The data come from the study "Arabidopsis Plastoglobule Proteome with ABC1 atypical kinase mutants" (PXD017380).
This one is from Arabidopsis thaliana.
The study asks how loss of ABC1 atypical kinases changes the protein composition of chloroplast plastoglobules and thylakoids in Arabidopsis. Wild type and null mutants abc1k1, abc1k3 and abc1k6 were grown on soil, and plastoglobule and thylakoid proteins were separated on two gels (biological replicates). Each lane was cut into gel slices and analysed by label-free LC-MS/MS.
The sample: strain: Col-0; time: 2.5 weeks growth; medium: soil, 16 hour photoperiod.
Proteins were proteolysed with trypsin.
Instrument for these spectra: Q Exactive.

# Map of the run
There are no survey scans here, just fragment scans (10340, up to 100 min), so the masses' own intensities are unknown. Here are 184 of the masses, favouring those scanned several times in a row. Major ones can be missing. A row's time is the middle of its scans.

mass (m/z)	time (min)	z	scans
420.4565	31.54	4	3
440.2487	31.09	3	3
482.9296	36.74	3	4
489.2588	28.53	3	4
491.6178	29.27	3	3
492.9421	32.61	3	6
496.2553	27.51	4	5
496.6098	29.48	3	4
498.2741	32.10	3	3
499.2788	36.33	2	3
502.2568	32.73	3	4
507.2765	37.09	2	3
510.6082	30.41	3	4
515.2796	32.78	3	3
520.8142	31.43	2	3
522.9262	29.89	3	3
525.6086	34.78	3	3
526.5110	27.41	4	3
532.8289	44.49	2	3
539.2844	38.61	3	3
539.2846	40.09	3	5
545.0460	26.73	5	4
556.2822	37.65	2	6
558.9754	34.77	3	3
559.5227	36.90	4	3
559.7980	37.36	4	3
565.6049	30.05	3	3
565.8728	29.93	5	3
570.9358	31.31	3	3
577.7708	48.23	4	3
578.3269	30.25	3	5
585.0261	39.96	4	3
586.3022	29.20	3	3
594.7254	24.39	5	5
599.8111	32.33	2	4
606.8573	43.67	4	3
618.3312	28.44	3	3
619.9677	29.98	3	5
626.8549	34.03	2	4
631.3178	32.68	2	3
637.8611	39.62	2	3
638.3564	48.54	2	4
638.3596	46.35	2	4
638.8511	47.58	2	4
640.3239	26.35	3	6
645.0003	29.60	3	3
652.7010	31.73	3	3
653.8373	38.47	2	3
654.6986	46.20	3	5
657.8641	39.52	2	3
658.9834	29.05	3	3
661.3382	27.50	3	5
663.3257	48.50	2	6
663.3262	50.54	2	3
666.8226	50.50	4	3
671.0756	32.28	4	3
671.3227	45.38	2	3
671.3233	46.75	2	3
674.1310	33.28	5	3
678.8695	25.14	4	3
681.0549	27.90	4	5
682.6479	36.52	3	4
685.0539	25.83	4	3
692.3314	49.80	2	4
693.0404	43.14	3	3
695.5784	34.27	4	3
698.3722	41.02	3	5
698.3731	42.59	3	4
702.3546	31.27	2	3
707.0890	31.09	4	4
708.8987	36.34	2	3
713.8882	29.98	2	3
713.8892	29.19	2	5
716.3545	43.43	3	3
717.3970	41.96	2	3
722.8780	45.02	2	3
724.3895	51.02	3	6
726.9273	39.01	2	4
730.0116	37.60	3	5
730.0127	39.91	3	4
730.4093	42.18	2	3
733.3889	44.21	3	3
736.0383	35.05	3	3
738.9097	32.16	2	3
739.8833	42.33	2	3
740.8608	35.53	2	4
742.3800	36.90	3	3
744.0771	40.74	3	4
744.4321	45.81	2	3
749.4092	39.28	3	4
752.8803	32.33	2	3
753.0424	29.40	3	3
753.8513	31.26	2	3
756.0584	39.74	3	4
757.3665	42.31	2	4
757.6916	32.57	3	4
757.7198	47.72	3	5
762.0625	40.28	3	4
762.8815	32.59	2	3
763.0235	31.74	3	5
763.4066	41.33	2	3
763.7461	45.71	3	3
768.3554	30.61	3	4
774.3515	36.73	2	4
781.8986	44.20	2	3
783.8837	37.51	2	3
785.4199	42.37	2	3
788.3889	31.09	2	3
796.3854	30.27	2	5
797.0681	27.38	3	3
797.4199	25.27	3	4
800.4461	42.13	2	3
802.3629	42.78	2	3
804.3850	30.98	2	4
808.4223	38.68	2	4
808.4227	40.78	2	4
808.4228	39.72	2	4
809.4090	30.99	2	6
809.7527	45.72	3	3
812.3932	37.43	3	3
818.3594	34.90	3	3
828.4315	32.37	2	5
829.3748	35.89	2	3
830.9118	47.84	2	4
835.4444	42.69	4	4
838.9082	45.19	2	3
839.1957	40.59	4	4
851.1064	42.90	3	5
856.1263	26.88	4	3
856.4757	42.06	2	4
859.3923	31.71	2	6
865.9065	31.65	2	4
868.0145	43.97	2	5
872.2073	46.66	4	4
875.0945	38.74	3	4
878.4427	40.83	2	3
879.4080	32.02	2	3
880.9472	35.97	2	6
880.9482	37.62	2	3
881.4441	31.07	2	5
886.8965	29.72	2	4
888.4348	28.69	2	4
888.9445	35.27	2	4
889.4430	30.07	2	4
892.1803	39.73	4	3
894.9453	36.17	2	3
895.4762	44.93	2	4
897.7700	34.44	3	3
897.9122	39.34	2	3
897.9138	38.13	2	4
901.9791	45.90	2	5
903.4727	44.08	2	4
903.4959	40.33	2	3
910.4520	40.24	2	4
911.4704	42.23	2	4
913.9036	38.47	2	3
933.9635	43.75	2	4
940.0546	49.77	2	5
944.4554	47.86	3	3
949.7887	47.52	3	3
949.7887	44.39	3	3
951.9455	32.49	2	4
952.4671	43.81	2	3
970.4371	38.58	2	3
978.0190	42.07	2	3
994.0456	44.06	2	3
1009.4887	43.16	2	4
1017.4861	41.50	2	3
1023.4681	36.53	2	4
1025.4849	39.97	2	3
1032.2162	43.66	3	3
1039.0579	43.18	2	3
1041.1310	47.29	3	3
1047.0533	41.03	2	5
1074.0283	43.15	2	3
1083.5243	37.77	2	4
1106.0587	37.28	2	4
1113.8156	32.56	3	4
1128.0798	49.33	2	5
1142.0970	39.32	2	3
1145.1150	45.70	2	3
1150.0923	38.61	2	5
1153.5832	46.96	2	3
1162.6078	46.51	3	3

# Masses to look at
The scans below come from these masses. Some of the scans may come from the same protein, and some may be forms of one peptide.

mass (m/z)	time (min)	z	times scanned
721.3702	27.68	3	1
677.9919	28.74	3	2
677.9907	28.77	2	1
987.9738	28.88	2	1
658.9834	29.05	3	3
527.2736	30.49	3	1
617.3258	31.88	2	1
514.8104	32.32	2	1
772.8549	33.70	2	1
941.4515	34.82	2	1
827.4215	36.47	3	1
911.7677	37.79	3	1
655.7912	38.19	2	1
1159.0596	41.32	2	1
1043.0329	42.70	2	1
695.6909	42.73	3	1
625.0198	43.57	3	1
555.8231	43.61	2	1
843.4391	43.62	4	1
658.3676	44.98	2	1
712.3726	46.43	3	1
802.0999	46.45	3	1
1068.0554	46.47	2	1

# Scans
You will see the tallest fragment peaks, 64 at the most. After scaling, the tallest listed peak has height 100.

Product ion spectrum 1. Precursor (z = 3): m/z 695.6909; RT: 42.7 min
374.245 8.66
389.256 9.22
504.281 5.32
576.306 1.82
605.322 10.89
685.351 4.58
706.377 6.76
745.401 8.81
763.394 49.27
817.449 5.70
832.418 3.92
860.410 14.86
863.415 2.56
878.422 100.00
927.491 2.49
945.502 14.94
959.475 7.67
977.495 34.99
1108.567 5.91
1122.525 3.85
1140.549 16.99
Peptide: LFLLDSGAQYVDGTTDITR
Certainty: confident, 99%
Also possible: none found
Source protein: Aminopeptidase P2 (APP2, Q8RY11)
Matched peaks: 374.245 b3, 389.256 y3, 504.281 y4, 605.322 y5, 706.377 y6, 763.394 y7, 817.449 b8, 860.410 y8-H2O, 878.422 y8, 927.491 b9-H2O, 945.502 b9, 959.475 y9-H2O, 977.495 y9, 1108.567 b10, 1122.525 y10-H2O, 1140.549 y10

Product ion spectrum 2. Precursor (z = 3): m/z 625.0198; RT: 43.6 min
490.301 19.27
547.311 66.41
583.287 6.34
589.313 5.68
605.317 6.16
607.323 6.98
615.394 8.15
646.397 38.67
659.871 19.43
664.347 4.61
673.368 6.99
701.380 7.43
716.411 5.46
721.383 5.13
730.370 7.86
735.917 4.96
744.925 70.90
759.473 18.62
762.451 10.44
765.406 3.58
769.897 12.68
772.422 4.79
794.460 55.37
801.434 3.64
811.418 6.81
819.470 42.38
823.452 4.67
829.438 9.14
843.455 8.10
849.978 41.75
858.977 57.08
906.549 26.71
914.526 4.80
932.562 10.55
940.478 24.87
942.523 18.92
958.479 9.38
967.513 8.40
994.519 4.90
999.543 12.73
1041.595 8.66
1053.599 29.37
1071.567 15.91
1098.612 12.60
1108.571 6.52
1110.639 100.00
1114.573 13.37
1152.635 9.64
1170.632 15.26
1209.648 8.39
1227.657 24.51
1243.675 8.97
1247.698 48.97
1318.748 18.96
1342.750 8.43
Peptide: GVEVGLAHGFFLVGPFVK
Certainty: confident, 99%
Also possible: none found
Source protein: Photosystem I reaction center subunit XI, chloroplastic (PSAL, Q9SUI4)
Matched peaks: 490.301 y4, 547.311 y10-NH3 2+, 605.317 b12-H2O 2+, 646.397 y6, 659.871 y12 2+, 716.411 y13 2+, 744.925 y14 2+, 759.473 y7, 794.460 y15 2+, 849.978 y16-H2O 2+, 858.977 y16 2+, 906.549 y8, 967.513 b10, 1110.639 y10, 1114.573 b11, 1209.648 b12-H2O, 1227.657 b12, 1247.698 y11, 1318.748 y12

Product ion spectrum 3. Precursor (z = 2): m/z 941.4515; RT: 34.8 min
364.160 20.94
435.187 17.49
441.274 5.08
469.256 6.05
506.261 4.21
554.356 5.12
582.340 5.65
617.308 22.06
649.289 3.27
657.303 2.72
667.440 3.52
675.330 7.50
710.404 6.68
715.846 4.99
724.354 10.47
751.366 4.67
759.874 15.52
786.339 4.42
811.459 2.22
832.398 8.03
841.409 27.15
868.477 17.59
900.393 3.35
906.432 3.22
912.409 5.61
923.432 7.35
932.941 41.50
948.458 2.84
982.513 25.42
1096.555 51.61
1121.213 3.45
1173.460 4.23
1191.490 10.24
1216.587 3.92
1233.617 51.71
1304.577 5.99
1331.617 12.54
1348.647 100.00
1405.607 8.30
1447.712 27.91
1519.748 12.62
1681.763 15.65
Peptide: AEYAVDHNNGTGALFFR
Certainty: confident, 99%
Also possible: none found
Source protein: Protein TOC75-3, chloroplastic (TOC75-3, Q9STE8)
Matched peaks: 435.187 b4, 469.256 y3, 582.340 y4, 617.308 y11 2+, 649.289 b6, 710.404 y6, 715.846 y13-NH3 2+, 724.354 y13 2+, 751.366 y14-NH3 2+, 759.874 y14 2+, 786.339 b7, 811.459 y7, 832.398 y15-H2O 2+, 841.409 y15 2+, 868.477 y8, 900.393 b8, 932.941 parent-NH3 2+, 982.513 y9, 1096.555 y10, 1216.587 y11-NH3, 1233.617 y11, 1331.617 y12-NH3, 1348.647 y12, 1447.712 y13

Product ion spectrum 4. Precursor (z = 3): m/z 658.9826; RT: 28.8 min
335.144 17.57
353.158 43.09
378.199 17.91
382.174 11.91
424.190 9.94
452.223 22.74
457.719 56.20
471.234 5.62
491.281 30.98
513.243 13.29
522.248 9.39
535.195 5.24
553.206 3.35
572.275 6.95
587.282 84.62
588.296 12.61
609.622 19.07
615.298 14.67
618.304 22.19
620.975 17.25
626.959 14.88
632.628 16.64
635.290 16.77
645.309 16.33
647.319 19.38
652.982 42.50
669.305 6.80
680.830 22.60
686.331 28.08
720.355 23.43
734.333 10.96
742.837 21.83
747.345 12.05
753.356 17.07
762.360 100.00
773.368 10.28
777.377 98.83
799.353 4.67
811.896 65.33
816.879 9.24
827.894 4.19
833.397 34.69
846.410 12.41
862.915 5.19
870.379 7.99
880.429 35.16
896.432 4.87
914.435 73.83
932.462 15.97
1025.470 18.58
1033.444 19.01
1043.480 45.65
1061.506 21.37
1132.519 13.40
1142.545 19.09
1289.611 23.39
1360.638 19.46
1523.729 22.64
Peptide: NTHVYAFVEHGNDLGSSK
Certainty: confident, 99%
Also possible: none found
Source protein: Protein TOC75-3, chloroplastic (TOC75-3, Q9STE8)
Matched peaks: 335.144 b3-H2O, 353.158 b3, 378.199 y4, 382.174 int(YAF), 452.223 b4, 457.719 y9 2+, 471.234 int(HVYA), 491.281 y5, 513.243 y10-H2O 2+, 522.248 y10 2+, 587.282 y16 3+, 588.296 y6-H2O, 615.298 b5, 645.309 y12 2+, 652.982 parent-H2O 3+, 669.305 b6-NH3, 680.830 y13 2+, 686.331 b6, 720.355 y7, 734.333 b13-NH3 2+, 742.837 b13 2+, 753.356 y14-H2O 2+, 762.360 y14 2+, 777.377 y8, 811.896 y15 2+, 827.894 b15 2+, 833.397 b7, 880.429 y16 2+, 896.432 y9-H2O, 914.435 y9, 932.462 b8, 1025.470 y10-H2O, 1043.480 y10, 1061.506 b9, 1142.545 y11, 1289.611 y12, 1360.638 y13, 1523.729 y14

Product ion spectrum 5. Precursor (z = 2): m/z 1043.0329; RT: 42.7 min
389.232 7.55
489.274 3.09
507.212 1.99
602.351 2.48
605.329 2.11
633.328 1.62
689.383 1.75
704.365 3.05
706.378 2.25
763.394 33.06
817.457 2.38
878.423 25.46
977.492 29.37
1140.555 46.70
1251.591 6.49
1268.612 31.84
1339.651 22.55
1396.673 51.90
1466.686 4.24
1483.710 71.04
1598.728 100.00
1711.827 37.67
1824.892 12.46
Same neutral mass as scan 1, in a different charge state and at about the same time. The peaks in common include that scan's b8, y5, y6, y7, y8, y9 and y10.
Peptide: LFLLDSGAQYVDGTTDITR
Certainty: confident, 99%
Also possible: none found
Source protein: Aminopeptidase P2 (APP2, Q8RY11)
Matched peaks: 489.274 int(FLLD), 602.351 b5, 605.329 y5, 689.383 b6, 706.378 y6, 763.394 y7, 817.457 b8, 878.423 y8, 977.492 y9, 1140.555 y10, 1251.591 y11-NH3, 1268.612 y11, 1339.651 y12, 1396.673 y13, 1466.686 y14-NH3, 1483.710 y14, 1598.728 y15, 1711.827 y16, 1824.892 y17

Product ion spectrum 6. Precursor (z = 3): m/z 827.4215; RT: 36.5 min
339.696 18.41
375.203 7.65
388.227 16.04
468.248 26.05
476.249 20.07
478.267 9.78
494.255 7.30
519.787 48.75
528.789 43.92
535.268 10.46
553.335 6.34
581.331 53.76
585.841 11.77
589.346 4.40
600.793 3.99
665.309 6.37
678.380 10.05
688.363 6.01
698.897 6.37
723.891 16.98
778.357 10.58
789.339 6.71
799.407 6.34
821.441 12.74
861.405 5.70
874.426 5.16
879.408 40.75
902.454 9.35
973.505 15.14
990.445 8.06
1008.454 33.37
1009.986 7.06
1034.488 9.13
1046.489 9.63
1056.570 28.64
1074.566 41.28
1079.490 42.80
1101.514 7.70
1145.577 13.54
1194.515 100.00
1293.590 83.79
Peptide: IPAEAVPPPTTIVDAETNEASETK
Certainty: probable, 90%
Also possible: none found
Source protein: Membrane protein YjcL (C24_LOCUS25337, A0A5S9YE24)
Matched peaks: 468.248 int(PAEAV), 535.268 y5, 553.335 a6, 581.331 b6, 678.380 b7, 778.357 y7, 861.405 y8-H2O, 879.408 y8, 990.445 y9-H2O, 1008.454 y9, 1056.570 b11-H2O, 1074.566 b11, 1079.490 y10, 1194.515 y11, 1293.590 y12

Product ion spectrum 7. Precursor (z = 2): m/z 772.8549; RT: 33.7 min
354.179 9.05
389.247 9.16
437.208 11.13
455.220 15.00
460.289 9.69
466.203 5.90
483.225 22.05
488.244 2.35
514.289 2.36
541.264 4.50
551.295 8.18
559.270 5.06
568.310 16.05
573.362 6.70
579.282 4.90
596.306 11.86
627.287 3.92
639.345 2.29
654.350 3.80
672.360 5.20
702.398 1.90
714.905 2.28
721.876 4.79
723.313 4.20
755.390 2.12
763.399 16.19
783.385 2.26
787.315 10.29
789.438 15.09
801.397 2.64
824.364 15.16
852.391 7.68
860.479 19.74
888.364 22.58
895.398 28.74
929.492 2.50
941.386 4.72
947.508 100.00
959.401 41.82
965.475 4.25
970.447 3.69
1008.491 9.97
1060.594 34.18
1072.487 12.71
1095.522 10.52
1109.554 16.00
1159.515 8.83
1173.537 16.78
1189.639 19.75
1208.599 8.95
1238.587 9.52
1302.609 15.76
Peptide: ELETLATC[Carbamidomethyl]GM[Oxidation]FEK
Certainty: confident, 99%
Also possible: none found
Source protein: Protein TOC75-3, chloroplastic (TOC75-3, Q9STE8)
Matched peaks: 455.220 b4-H2O, 627.287 y5, 639.345 b6-H2O, 723.313 y6-CH4SO, 787.315 y6, 824.364 y7-CH4SO, 888.364 y7, 895.398 y8-CH4SO, 941.386 y8-H2O, 959.401 y8, 1008.491 y9-CH4SO, 1072.487 y9, 1173.537 y10, 1238.587 y11-CH4SO

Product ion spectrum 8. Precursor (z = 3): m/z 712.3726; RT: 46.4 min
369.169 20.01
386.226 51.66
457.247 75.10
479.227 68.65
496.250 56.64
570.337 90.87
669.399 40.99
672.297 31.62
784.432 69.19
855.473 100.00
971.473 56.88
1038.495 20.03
Peptide: AGNPGVPTASEWIADVLAPGGR
Certainty: probable, 90%
Also possible: none found
Source protein: Aminopeptidase P2 (APP2, Q8RY11)
Matched peaks: 457.247 y5, 479.227 b6-NH3, 496.250 b6, 570.337 y6, 669.399 y7, 672.297 int(PTASEW), 784.432 y8, 855.473 y9

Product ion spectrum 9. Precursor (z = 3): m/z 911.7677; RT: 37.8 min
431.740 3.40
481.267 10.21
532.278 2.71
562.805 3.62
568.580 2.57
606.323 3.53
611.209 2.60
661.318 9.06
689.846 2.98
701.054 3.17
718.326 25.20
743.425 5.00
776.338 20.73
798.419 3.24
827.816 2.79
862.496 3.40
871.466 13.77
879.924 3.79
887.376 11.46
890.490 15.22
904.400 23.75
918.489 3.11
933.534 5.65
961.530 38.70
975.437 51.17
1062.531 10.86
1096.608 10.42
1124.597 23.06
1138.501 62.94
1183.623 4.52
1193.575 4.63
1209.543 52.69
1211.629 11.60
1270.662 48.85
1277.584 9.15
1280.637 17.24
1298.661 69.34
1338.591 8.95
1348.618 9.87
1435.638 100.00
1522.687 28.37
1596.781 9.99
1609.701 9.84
Peptide: VLRPGGYFAYSSPEAYAQDEEDLR
Certainty: confident, 99%
Also possible: none found
Source protein: Probable methyltransferase PMT1 (At3g23300, Q8H118) (or a close relative)
Matched peaks: 481.267 b9 2+, 532.278 y4, 562.805 b10 2+, 606.323 b11 2+, 661.318 y5, 689.846 b13-NH3 2+, 718.326 y12 2+, 743.425 b7, 776.338 y6, 862.496 a8, 879.924 b16 2+, 887.376 y7-NH3, 890.490 b8, 904.400 y7, 933.534 a9, 961.530 b9, 975.437 y8, 1124.597 b10, 1138.501 y9, 1209.543 y10, 1211.629 b11, 1270.662 a12, 1280.637 b12-H2O, 1298.661 b12, 1338.591 y11, 1435.638 y12, 1522.687 y13, 1609.701 y14

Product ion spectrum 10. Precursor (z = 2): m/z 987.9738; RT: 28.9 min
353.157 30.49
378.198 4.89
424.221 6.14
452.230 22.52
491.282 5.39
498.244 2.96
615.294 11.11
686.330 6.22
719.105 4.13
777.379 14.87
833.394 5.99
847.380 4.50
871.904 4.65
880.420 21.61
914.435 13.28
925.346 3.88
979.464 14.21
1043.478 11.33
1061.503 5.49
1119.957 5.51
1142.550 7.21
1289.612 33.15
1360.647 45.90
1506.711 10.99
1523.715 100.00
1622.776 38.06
Same neutral mass as scan 4, in a different charge state and at about the same time. Recurring here: that scan's y8, y9, y10, y11, y12, y13, y14 and y16 2+.
Peptide: NTHVYAFVEHGNDLGSSK
Certainty: confident, 99%
Also possible: none found
Source protein: Protein TOC75-3, chloroplastic (TOC75-3, Q9STE8)
Matched peaks: 353.157 b3, 378.198 y4, 452.230 b4, 491.282 y5, 615.294 b5, 686.330 b6, 777.379 y8, 833.394 b7, 871.904 y16-NH3 2+, 880.420 y16 2+, 914.435 y9, 979.464 parent-NH3 2+, 1043.478 y10, 1061.503 b9, 1142.550 y11, 1289.612 y12, 1360.647 y13, 1506.711 y14-NH3, 1523.715 y14, 1622.776 y15

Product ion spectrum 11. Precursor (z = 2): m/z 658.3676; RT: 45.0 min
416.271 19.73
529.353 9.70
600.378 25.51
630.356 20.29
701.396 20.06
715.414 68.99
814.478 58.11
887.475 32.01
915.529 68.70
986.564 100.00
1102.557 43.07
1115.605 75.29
Peptide: SLEATVDAILAGR
Certainty: confident, 99%
Also possible: none found
Source protein: AAA+ ATPase domain-containing protein (AXX17_At1g67380, A0A178W8K7)
Matched peaks: 529.353 y5, 600.378 y6, 715.414 y7, 814.478 y8, 915.529 y9, 986.564 y10, 1115.605 y11

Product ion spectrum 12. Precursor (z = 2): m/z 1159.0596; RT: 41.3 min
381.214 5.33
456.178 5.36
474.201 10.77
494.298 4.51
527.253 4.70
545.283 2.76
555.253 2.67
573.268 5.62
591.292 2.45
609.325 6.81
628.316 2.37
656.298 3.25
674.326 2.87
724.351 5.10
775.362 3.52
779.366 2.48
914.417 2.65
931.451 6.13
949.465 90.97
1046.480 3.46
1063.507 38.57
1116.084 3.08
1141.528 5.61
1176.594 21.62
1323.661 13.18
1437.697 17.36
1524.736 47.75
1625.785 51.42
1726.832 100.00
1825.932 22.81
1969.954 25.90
Peptide: SLM[Oxidation]GSVTTSNFLNPQDDLSFK
Certainty: confident, 99%
Also possible: none found
Source protein: Protein TOC75-3, chloroplastic (TOC75-3, Q9STE8)
Matched peaks: 381.214 y3, 474.201 b5-H2O, 494.298 y4, 573.268 b6-H2O, 609.325 y5, 724.351 y6, 775.362 b8-H2O, 931.451 y8-H2O, 949.465 y8, 1046.480 y9-NH3, 1063.507 y9, 1141.528 b11, 1176.594 y10, 1323.661 y11, 1437.697 y12, 1524.736 y13, 1625.785 y14, 1726.832 y15, 1969.954 y18

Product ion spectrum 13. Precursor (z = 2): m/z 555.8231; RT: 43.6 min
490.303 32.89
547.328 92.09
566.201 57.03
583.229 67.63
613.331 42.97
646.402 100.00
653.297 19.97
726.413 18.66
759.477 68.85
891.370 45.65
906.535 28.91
Relative to scan 2, the neutral mass is about 762.41 Da lighter. Recurring here: that scan's y4, y6, y7 and y8.
Peptide: GFFLVGPFVK
Certainty: confident, 99%
Also possible: none found
Source protein: Photosystem I reaction center subunit XI, chloroplastic (PSAL, Q9SUI4)
Matched peaks: 490.303 y4, 547.328 y5, 646.402 y6, 759.477 y7, 906.535 y8

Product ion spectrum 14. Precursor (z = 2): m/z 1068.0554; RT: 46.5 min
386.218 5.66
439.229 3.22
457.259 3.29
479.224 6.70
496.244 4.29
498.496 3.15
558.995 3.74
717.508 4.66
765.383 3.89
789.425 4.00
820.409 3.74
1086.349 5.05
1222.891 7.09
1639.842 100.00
Peptide: AGNPGVPTASEWIADVLAPGGR
Certainty: possible, 60%
Also possible: none found
Source protein: Aminopeptidase P2 (APP2, Q8RY11), if the peptide is right
Matched peaks: 386.218 y4, 457.259 y5, 479.224 b6-NH3, 496.244 b6, 765.383 b9, 1639.842 y16

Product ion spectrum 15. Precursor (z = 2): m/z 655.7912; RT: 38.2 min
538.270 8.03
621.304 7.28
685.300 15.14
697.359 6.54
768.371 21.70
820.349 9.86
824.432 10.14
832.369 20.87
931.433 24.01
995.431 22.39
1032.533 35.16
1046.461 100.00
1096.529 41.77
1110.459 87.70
Peptide: TVDYFM[Oxidation]DFTR
Certainty: confident, 99%
Also possible: none found
Source protein: Galactolipid galactosyltransferase SFR2, chloroplastic (SFR2, Q93Y07)
Matched peaks: 621.304 y5-CH4SO, 685.300 y5, 768.371 y6-CH4SO, 832.369 y6, 931.433 y7-CH4SO, 995.431 y7, 1046.461 y8-CH4SO, 1110.459 y8

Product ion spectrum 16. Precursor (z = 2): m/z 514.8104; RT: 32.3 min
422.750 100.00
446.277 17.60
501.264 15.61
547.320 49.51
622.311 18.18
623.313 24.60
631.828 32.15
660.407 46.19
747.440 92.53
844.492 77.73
Peptide: IAPSLTLTGR
Certainty: confident, 99%
Also possible: none found
Source protein: Photosystem I reaction center subunit XI, chloroplastic (PSAL, Q9SUI4)
Matched peaks: 422.750 y8 2+, 446.277 y4, 547.320 y5, 660.407 y6, 747.440 y7, 844.492 y8

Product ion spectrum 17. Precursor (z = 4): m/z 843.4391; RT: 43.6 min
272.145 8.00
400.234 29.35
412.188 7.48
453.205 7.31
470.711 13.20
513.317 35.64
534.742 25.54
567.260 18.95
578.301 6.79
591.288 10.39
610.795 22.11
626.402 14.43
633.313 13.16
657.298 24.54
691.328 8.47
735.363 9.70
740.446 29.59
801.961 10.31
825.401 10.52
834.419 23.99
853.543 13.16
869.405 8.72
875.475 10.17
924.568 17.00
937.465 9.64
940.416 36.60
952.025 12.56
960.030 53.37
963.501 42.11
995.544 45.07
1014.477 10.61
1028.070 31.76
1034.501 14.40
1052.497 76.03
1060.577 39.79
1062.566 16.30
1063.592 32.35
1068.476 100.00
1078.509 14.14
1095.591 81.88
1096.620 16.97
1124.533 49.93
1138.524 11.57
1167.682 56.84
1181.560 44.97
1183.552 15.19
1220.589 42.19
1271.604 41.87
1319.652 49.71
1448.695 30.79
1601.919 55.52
Peptide: YIDHGAPADQLAEAGLM[Oxidation]PSHIAATALNLIGAPR
Certainty: probable, 90%
Also possible: none found
Source protein: 1-deoxy-D-xylulose-5-phosphate synthase, chloroplastic (DXS, Q38854)
Matched peaks: 400.234 y4, 470.711 b9 2+, 513.317 y5, 534.742 b10 2+, 591.288 b11 2+, 626.402 y6, 657.298 b6, 691.328 b13 2+, 735.363 b21 3+, 740.446 y7, 825.401 b8, 924.568 y9, 940.416 b9, 960.030 y19 2+, 995.544 y20 2+, 1063.592 y22-CH4SO 2+, 1068.476 b10, 1095.591 y22 2+, 1167.682 y12, 1181.560 b11, 1601.919 y16

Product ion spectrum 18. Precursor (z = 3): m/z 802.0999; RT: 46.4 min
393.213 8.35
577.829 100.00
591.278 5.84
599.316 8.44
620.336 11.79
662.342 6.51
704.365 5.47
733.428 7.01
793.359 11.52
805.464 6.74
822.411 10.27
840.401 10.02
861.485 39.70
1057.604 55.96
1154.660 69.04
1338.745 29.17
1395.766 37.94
Peptide: [Gln->pyro-Glu]-QVSLPTATLDGPSPPVGALSSALSR
Certainty: probable, 90%
Also possible: none found
Source protein: 1-deoxy-D-xylulose-5-phosphate synthase, chloroplastic (DXS, Q38854)
Matched peaks: 393.213 b4-H2O, 577.829 y12 2+, 620.336 y6, 733.428 y7, 861.485 y9, 1057.604 y11, 1154.660 y12, 1338.745 y14, 1395.766 y15

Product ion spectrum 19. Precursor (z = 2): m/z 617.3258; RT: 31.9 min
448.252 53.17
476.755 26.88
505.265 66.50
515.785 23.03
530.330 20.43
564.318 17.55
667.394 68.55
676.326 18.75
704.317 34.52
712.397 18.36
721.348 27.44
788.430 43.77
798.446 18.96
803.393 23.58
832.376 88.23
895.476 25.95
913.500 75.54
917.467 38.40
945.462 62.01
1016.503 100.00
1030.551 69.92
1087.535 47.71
Peptide: [Gln->pyro-Glu]-QIGGPMHQLAAK
Certainty: confident, 99%
Also possible: none found
Source protein: 1-deoxy-D-xylulose-5-phosphate synthase, chloroplastic (DXS, Q38854)
Matched peaks: 448.252 y8 2+, 476.755 y9 2+, 505.265 y10 2+, 530.330 y5, 667.394 y6, 676.326 a7, 704.317 b7, 832.376 b8, 895.476 y8, 917.467 a9, 945.462 b9, 1016.503 b10, 1087.535 b11

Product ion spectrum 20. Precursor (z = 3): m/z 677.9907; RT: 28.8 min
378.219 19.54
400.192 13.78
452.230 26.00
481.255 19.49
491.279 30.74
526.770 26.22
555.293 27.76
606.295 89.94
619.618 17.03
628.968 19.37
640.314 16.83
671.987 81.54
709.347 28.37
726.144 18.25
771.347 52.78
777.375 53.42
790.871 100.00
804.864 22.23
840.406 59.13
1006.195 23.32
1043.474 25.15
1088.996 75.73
Peptide: NTHVYAFVEH[Carbamidomethyl]GNDLGSSK
Certainty: unlikely, 30%
Also possible: none found
Source protein: Protein TOC75-3, chloroplastic (TOC75-3, Q9STE8), if the peptide is right
Matched peaks: 452.230 b4, 491.279 y5, 606.295 y16 3+, 671.987 parent-H2O 3+, 709.347 y13 2+, 771.347 b13 2+, 777.375 y8, 790.871 y14 2+, 840.406 y15 2+, 1043.474 b9-H2O

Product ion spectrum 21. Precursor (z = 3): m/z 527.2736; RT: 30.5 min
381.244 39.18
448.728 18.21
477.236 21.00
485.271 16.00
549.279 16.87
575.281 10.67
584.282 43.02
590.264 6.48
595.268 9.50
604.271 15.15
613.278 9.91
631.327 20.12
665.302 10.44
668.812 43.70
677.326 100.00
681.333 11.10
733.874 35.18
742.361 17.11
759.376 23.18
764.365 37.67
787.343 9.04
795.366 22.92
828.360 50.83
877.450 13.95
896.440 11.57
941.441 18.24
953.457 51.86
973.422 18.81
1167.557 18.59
Peptide: ILWDVGHQSYPHK
Certainty: confident, 99%
Also possible: none found
Source protein: 1-deoxy-D-xylulose-5-phosphate synthase, chloroplastic (DXS, Q38854)
Matched peaks: 448.728 y7 2+, 477.236 y8 2+, 575.281 y10-H2O 2+, 584.282 y10 2+, 631.327 y5, 668.812 y11-NH3 2+, 677.326 y11 2+, 733.874 y12 2+, 742.361 y6-NH3, 759.376 y6, 896.440 y7, 953.457 y8, 1167.557 y10

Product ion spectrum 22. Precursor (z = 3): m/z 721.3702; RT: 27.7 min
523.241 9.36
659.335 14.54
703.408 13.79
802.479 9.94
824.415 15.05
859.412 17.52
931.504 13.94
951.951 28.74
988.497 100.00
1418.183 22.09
Peptide: SVAEQTKDEDKEVLQSDIK
Certainty: probable, 90%
Also possible: none found
Source protein: hypothetical protein (AT9943_LOCUS15017, A0A7G2EVP2)
Matched peaks: 659.335 y17 3+, 703.408 y6, 802.479 y7, 824.415 y14 2+, 859.412 b8, 931.504 y8, 951.951 b17 2+, 988.497 y17 2+

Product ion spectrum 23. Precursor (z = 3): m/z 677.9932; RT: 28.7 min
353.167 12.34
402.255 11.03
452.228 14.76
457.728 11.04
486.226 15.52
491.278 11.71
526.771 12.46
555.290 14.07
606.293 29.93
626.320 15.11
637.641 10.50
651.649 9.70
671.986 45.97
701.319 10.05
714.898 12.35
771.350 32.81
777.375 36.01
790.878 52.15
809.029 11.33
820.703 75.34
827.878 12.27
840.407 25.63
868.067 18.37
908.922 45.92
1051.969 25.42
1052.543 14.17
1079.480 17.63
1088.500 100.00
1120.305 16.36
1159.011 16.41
Peptide: NTHVYAFVEH[Carbamidomethyl]GNDLGSSK
Certainty: unlikely, 35%
Also possible: none found
Source protein: Protein TOC75-3, chloroplastic (TOC75-3, Q9STE8), if the peptide is right
Matched peaks: 452.228 b4, 457.728 b8-H2O 2+, 486.226 y9 2+, 491.278 y5, 606.293 y16 3+, 671.986 parent-H2O 3+, 771.350 b13 2+, 777.375 y8, 790.878 y14 2+, 827.878 b14 2+, 840.407 y15 2+, 908.922 y16 2+

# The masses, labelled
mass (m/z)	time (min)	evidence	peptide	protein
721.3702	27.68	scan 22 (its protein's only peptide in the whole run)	SVAEQTKDEDKEVLQSDIK	hypothetical protein (A0A7G2EVP2) (rests on one peptide)
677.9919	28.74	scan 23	NTHVYAFVEH[Carbamidomethyl]GNDLGSSK (only a guess)	TOC75-3, if the peptide is right
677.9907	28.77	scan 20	NTHVYAFVEH[Carbamidomethyl]GNDLGSSK (only a guess)	TOC75-3, if the peptide is right
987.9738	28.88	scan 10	NTHVYAFVEHGNDLGSSK	TOC75-3
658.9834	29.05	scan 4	NTHVYAFVEHGNDLGSSK	TOC75-3
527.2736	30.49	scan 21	ILWDVGHQSYPHK	DXS
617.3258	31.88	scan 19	[Gln->pyro-Glu]-QIGGPMHQLAAK	DXS
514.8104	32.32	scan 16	IAPSLTLTGR	PSAL
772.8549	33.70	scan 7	ELETLATC[Carbamidomethyl]GM[Oxidation]FEK	TOC75-3
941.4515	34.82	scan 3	AEYAVDHNNGTGALFFR	TOC75-3
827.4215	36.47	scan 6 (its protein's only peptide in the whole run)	IPAEAVPPPTTIVDAETNEASETK	Membrane protein YjcL (A0A5S9YE24) (rests on one peptide)
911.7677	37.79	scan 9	VLRPGGYFAYSSPEAYAQDEEDLR	At3g23300 (or a close relative)
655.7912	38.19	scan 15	TVDYFM[Oxidation]DFTR	SFR2
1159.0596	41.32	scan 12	SLM[Oxidation]GSVTTSNFLNPQDDLSFK	TOC75-3
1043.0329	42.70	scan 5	LFLLDSGAQYVDGTTDITR	APP2
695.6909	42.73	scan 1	LFLLDSGAQYVDGTTDITR	APP2
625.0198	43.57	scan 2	GVEVGLAHGFFLVGPFVK	PSAL
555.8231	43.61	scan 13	GFFLVGPFVK	PSAL
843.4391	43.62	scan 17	YIDHGAPADQLAEAGLM[Oxidation]PSHIAATALNLIGAPR	DXS
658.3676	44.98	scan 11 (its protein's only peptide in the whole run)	SLEATVDAILAGR	AAA+ ATPase domain-containing protein (A0A178W8K7) (rests on one peptide)
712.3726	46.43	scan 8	AGNPGVPTASEWIADVLAPGGR	APP2
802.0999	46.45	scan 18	[Gln->pyro-Glu]-QVSLPTATLDGPSPPVGALSSALSR	DXS
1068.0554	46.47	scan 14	AGNPGVPTASEWIADVLAPGGR (uncertain)	APP2, if the peptide is right

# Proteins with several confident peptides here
- Scans 1, 5 and 8: 2 peptides of Aminopeptidase P2 (APP2, Q8RY11). These scans cover residues 165-186 and 502-520 of its 710 residues. Scan 14 may belong here too.
- Scans 2, 13 and 16: 3 peptides of Photosystem I reaction center subunit XI, chloroplastic (PSAL, Q9SUI4). These scans cover residues 104-121 and 165-174 of its 219 residues.
- Scans 3, 4, 7, 10 and 12: 4 peptides of Protein TOC75-3, chloroplastic (TOC75-3, Q9STE8). These scans cover residues 212-224, 493-513, 750-767 and 797-813 of its 818 residues. Scans 20 and 23 may belong here too.
- Scans 17, 18, 19 and 21: 4 peptides of 1-deoxy-D-xylulose-5-phosphate synthase, chloroplastic (DXS, Q38854). These scans cover residues 140-152, 249-273, 293-304 and 681-713 of its 717 residues.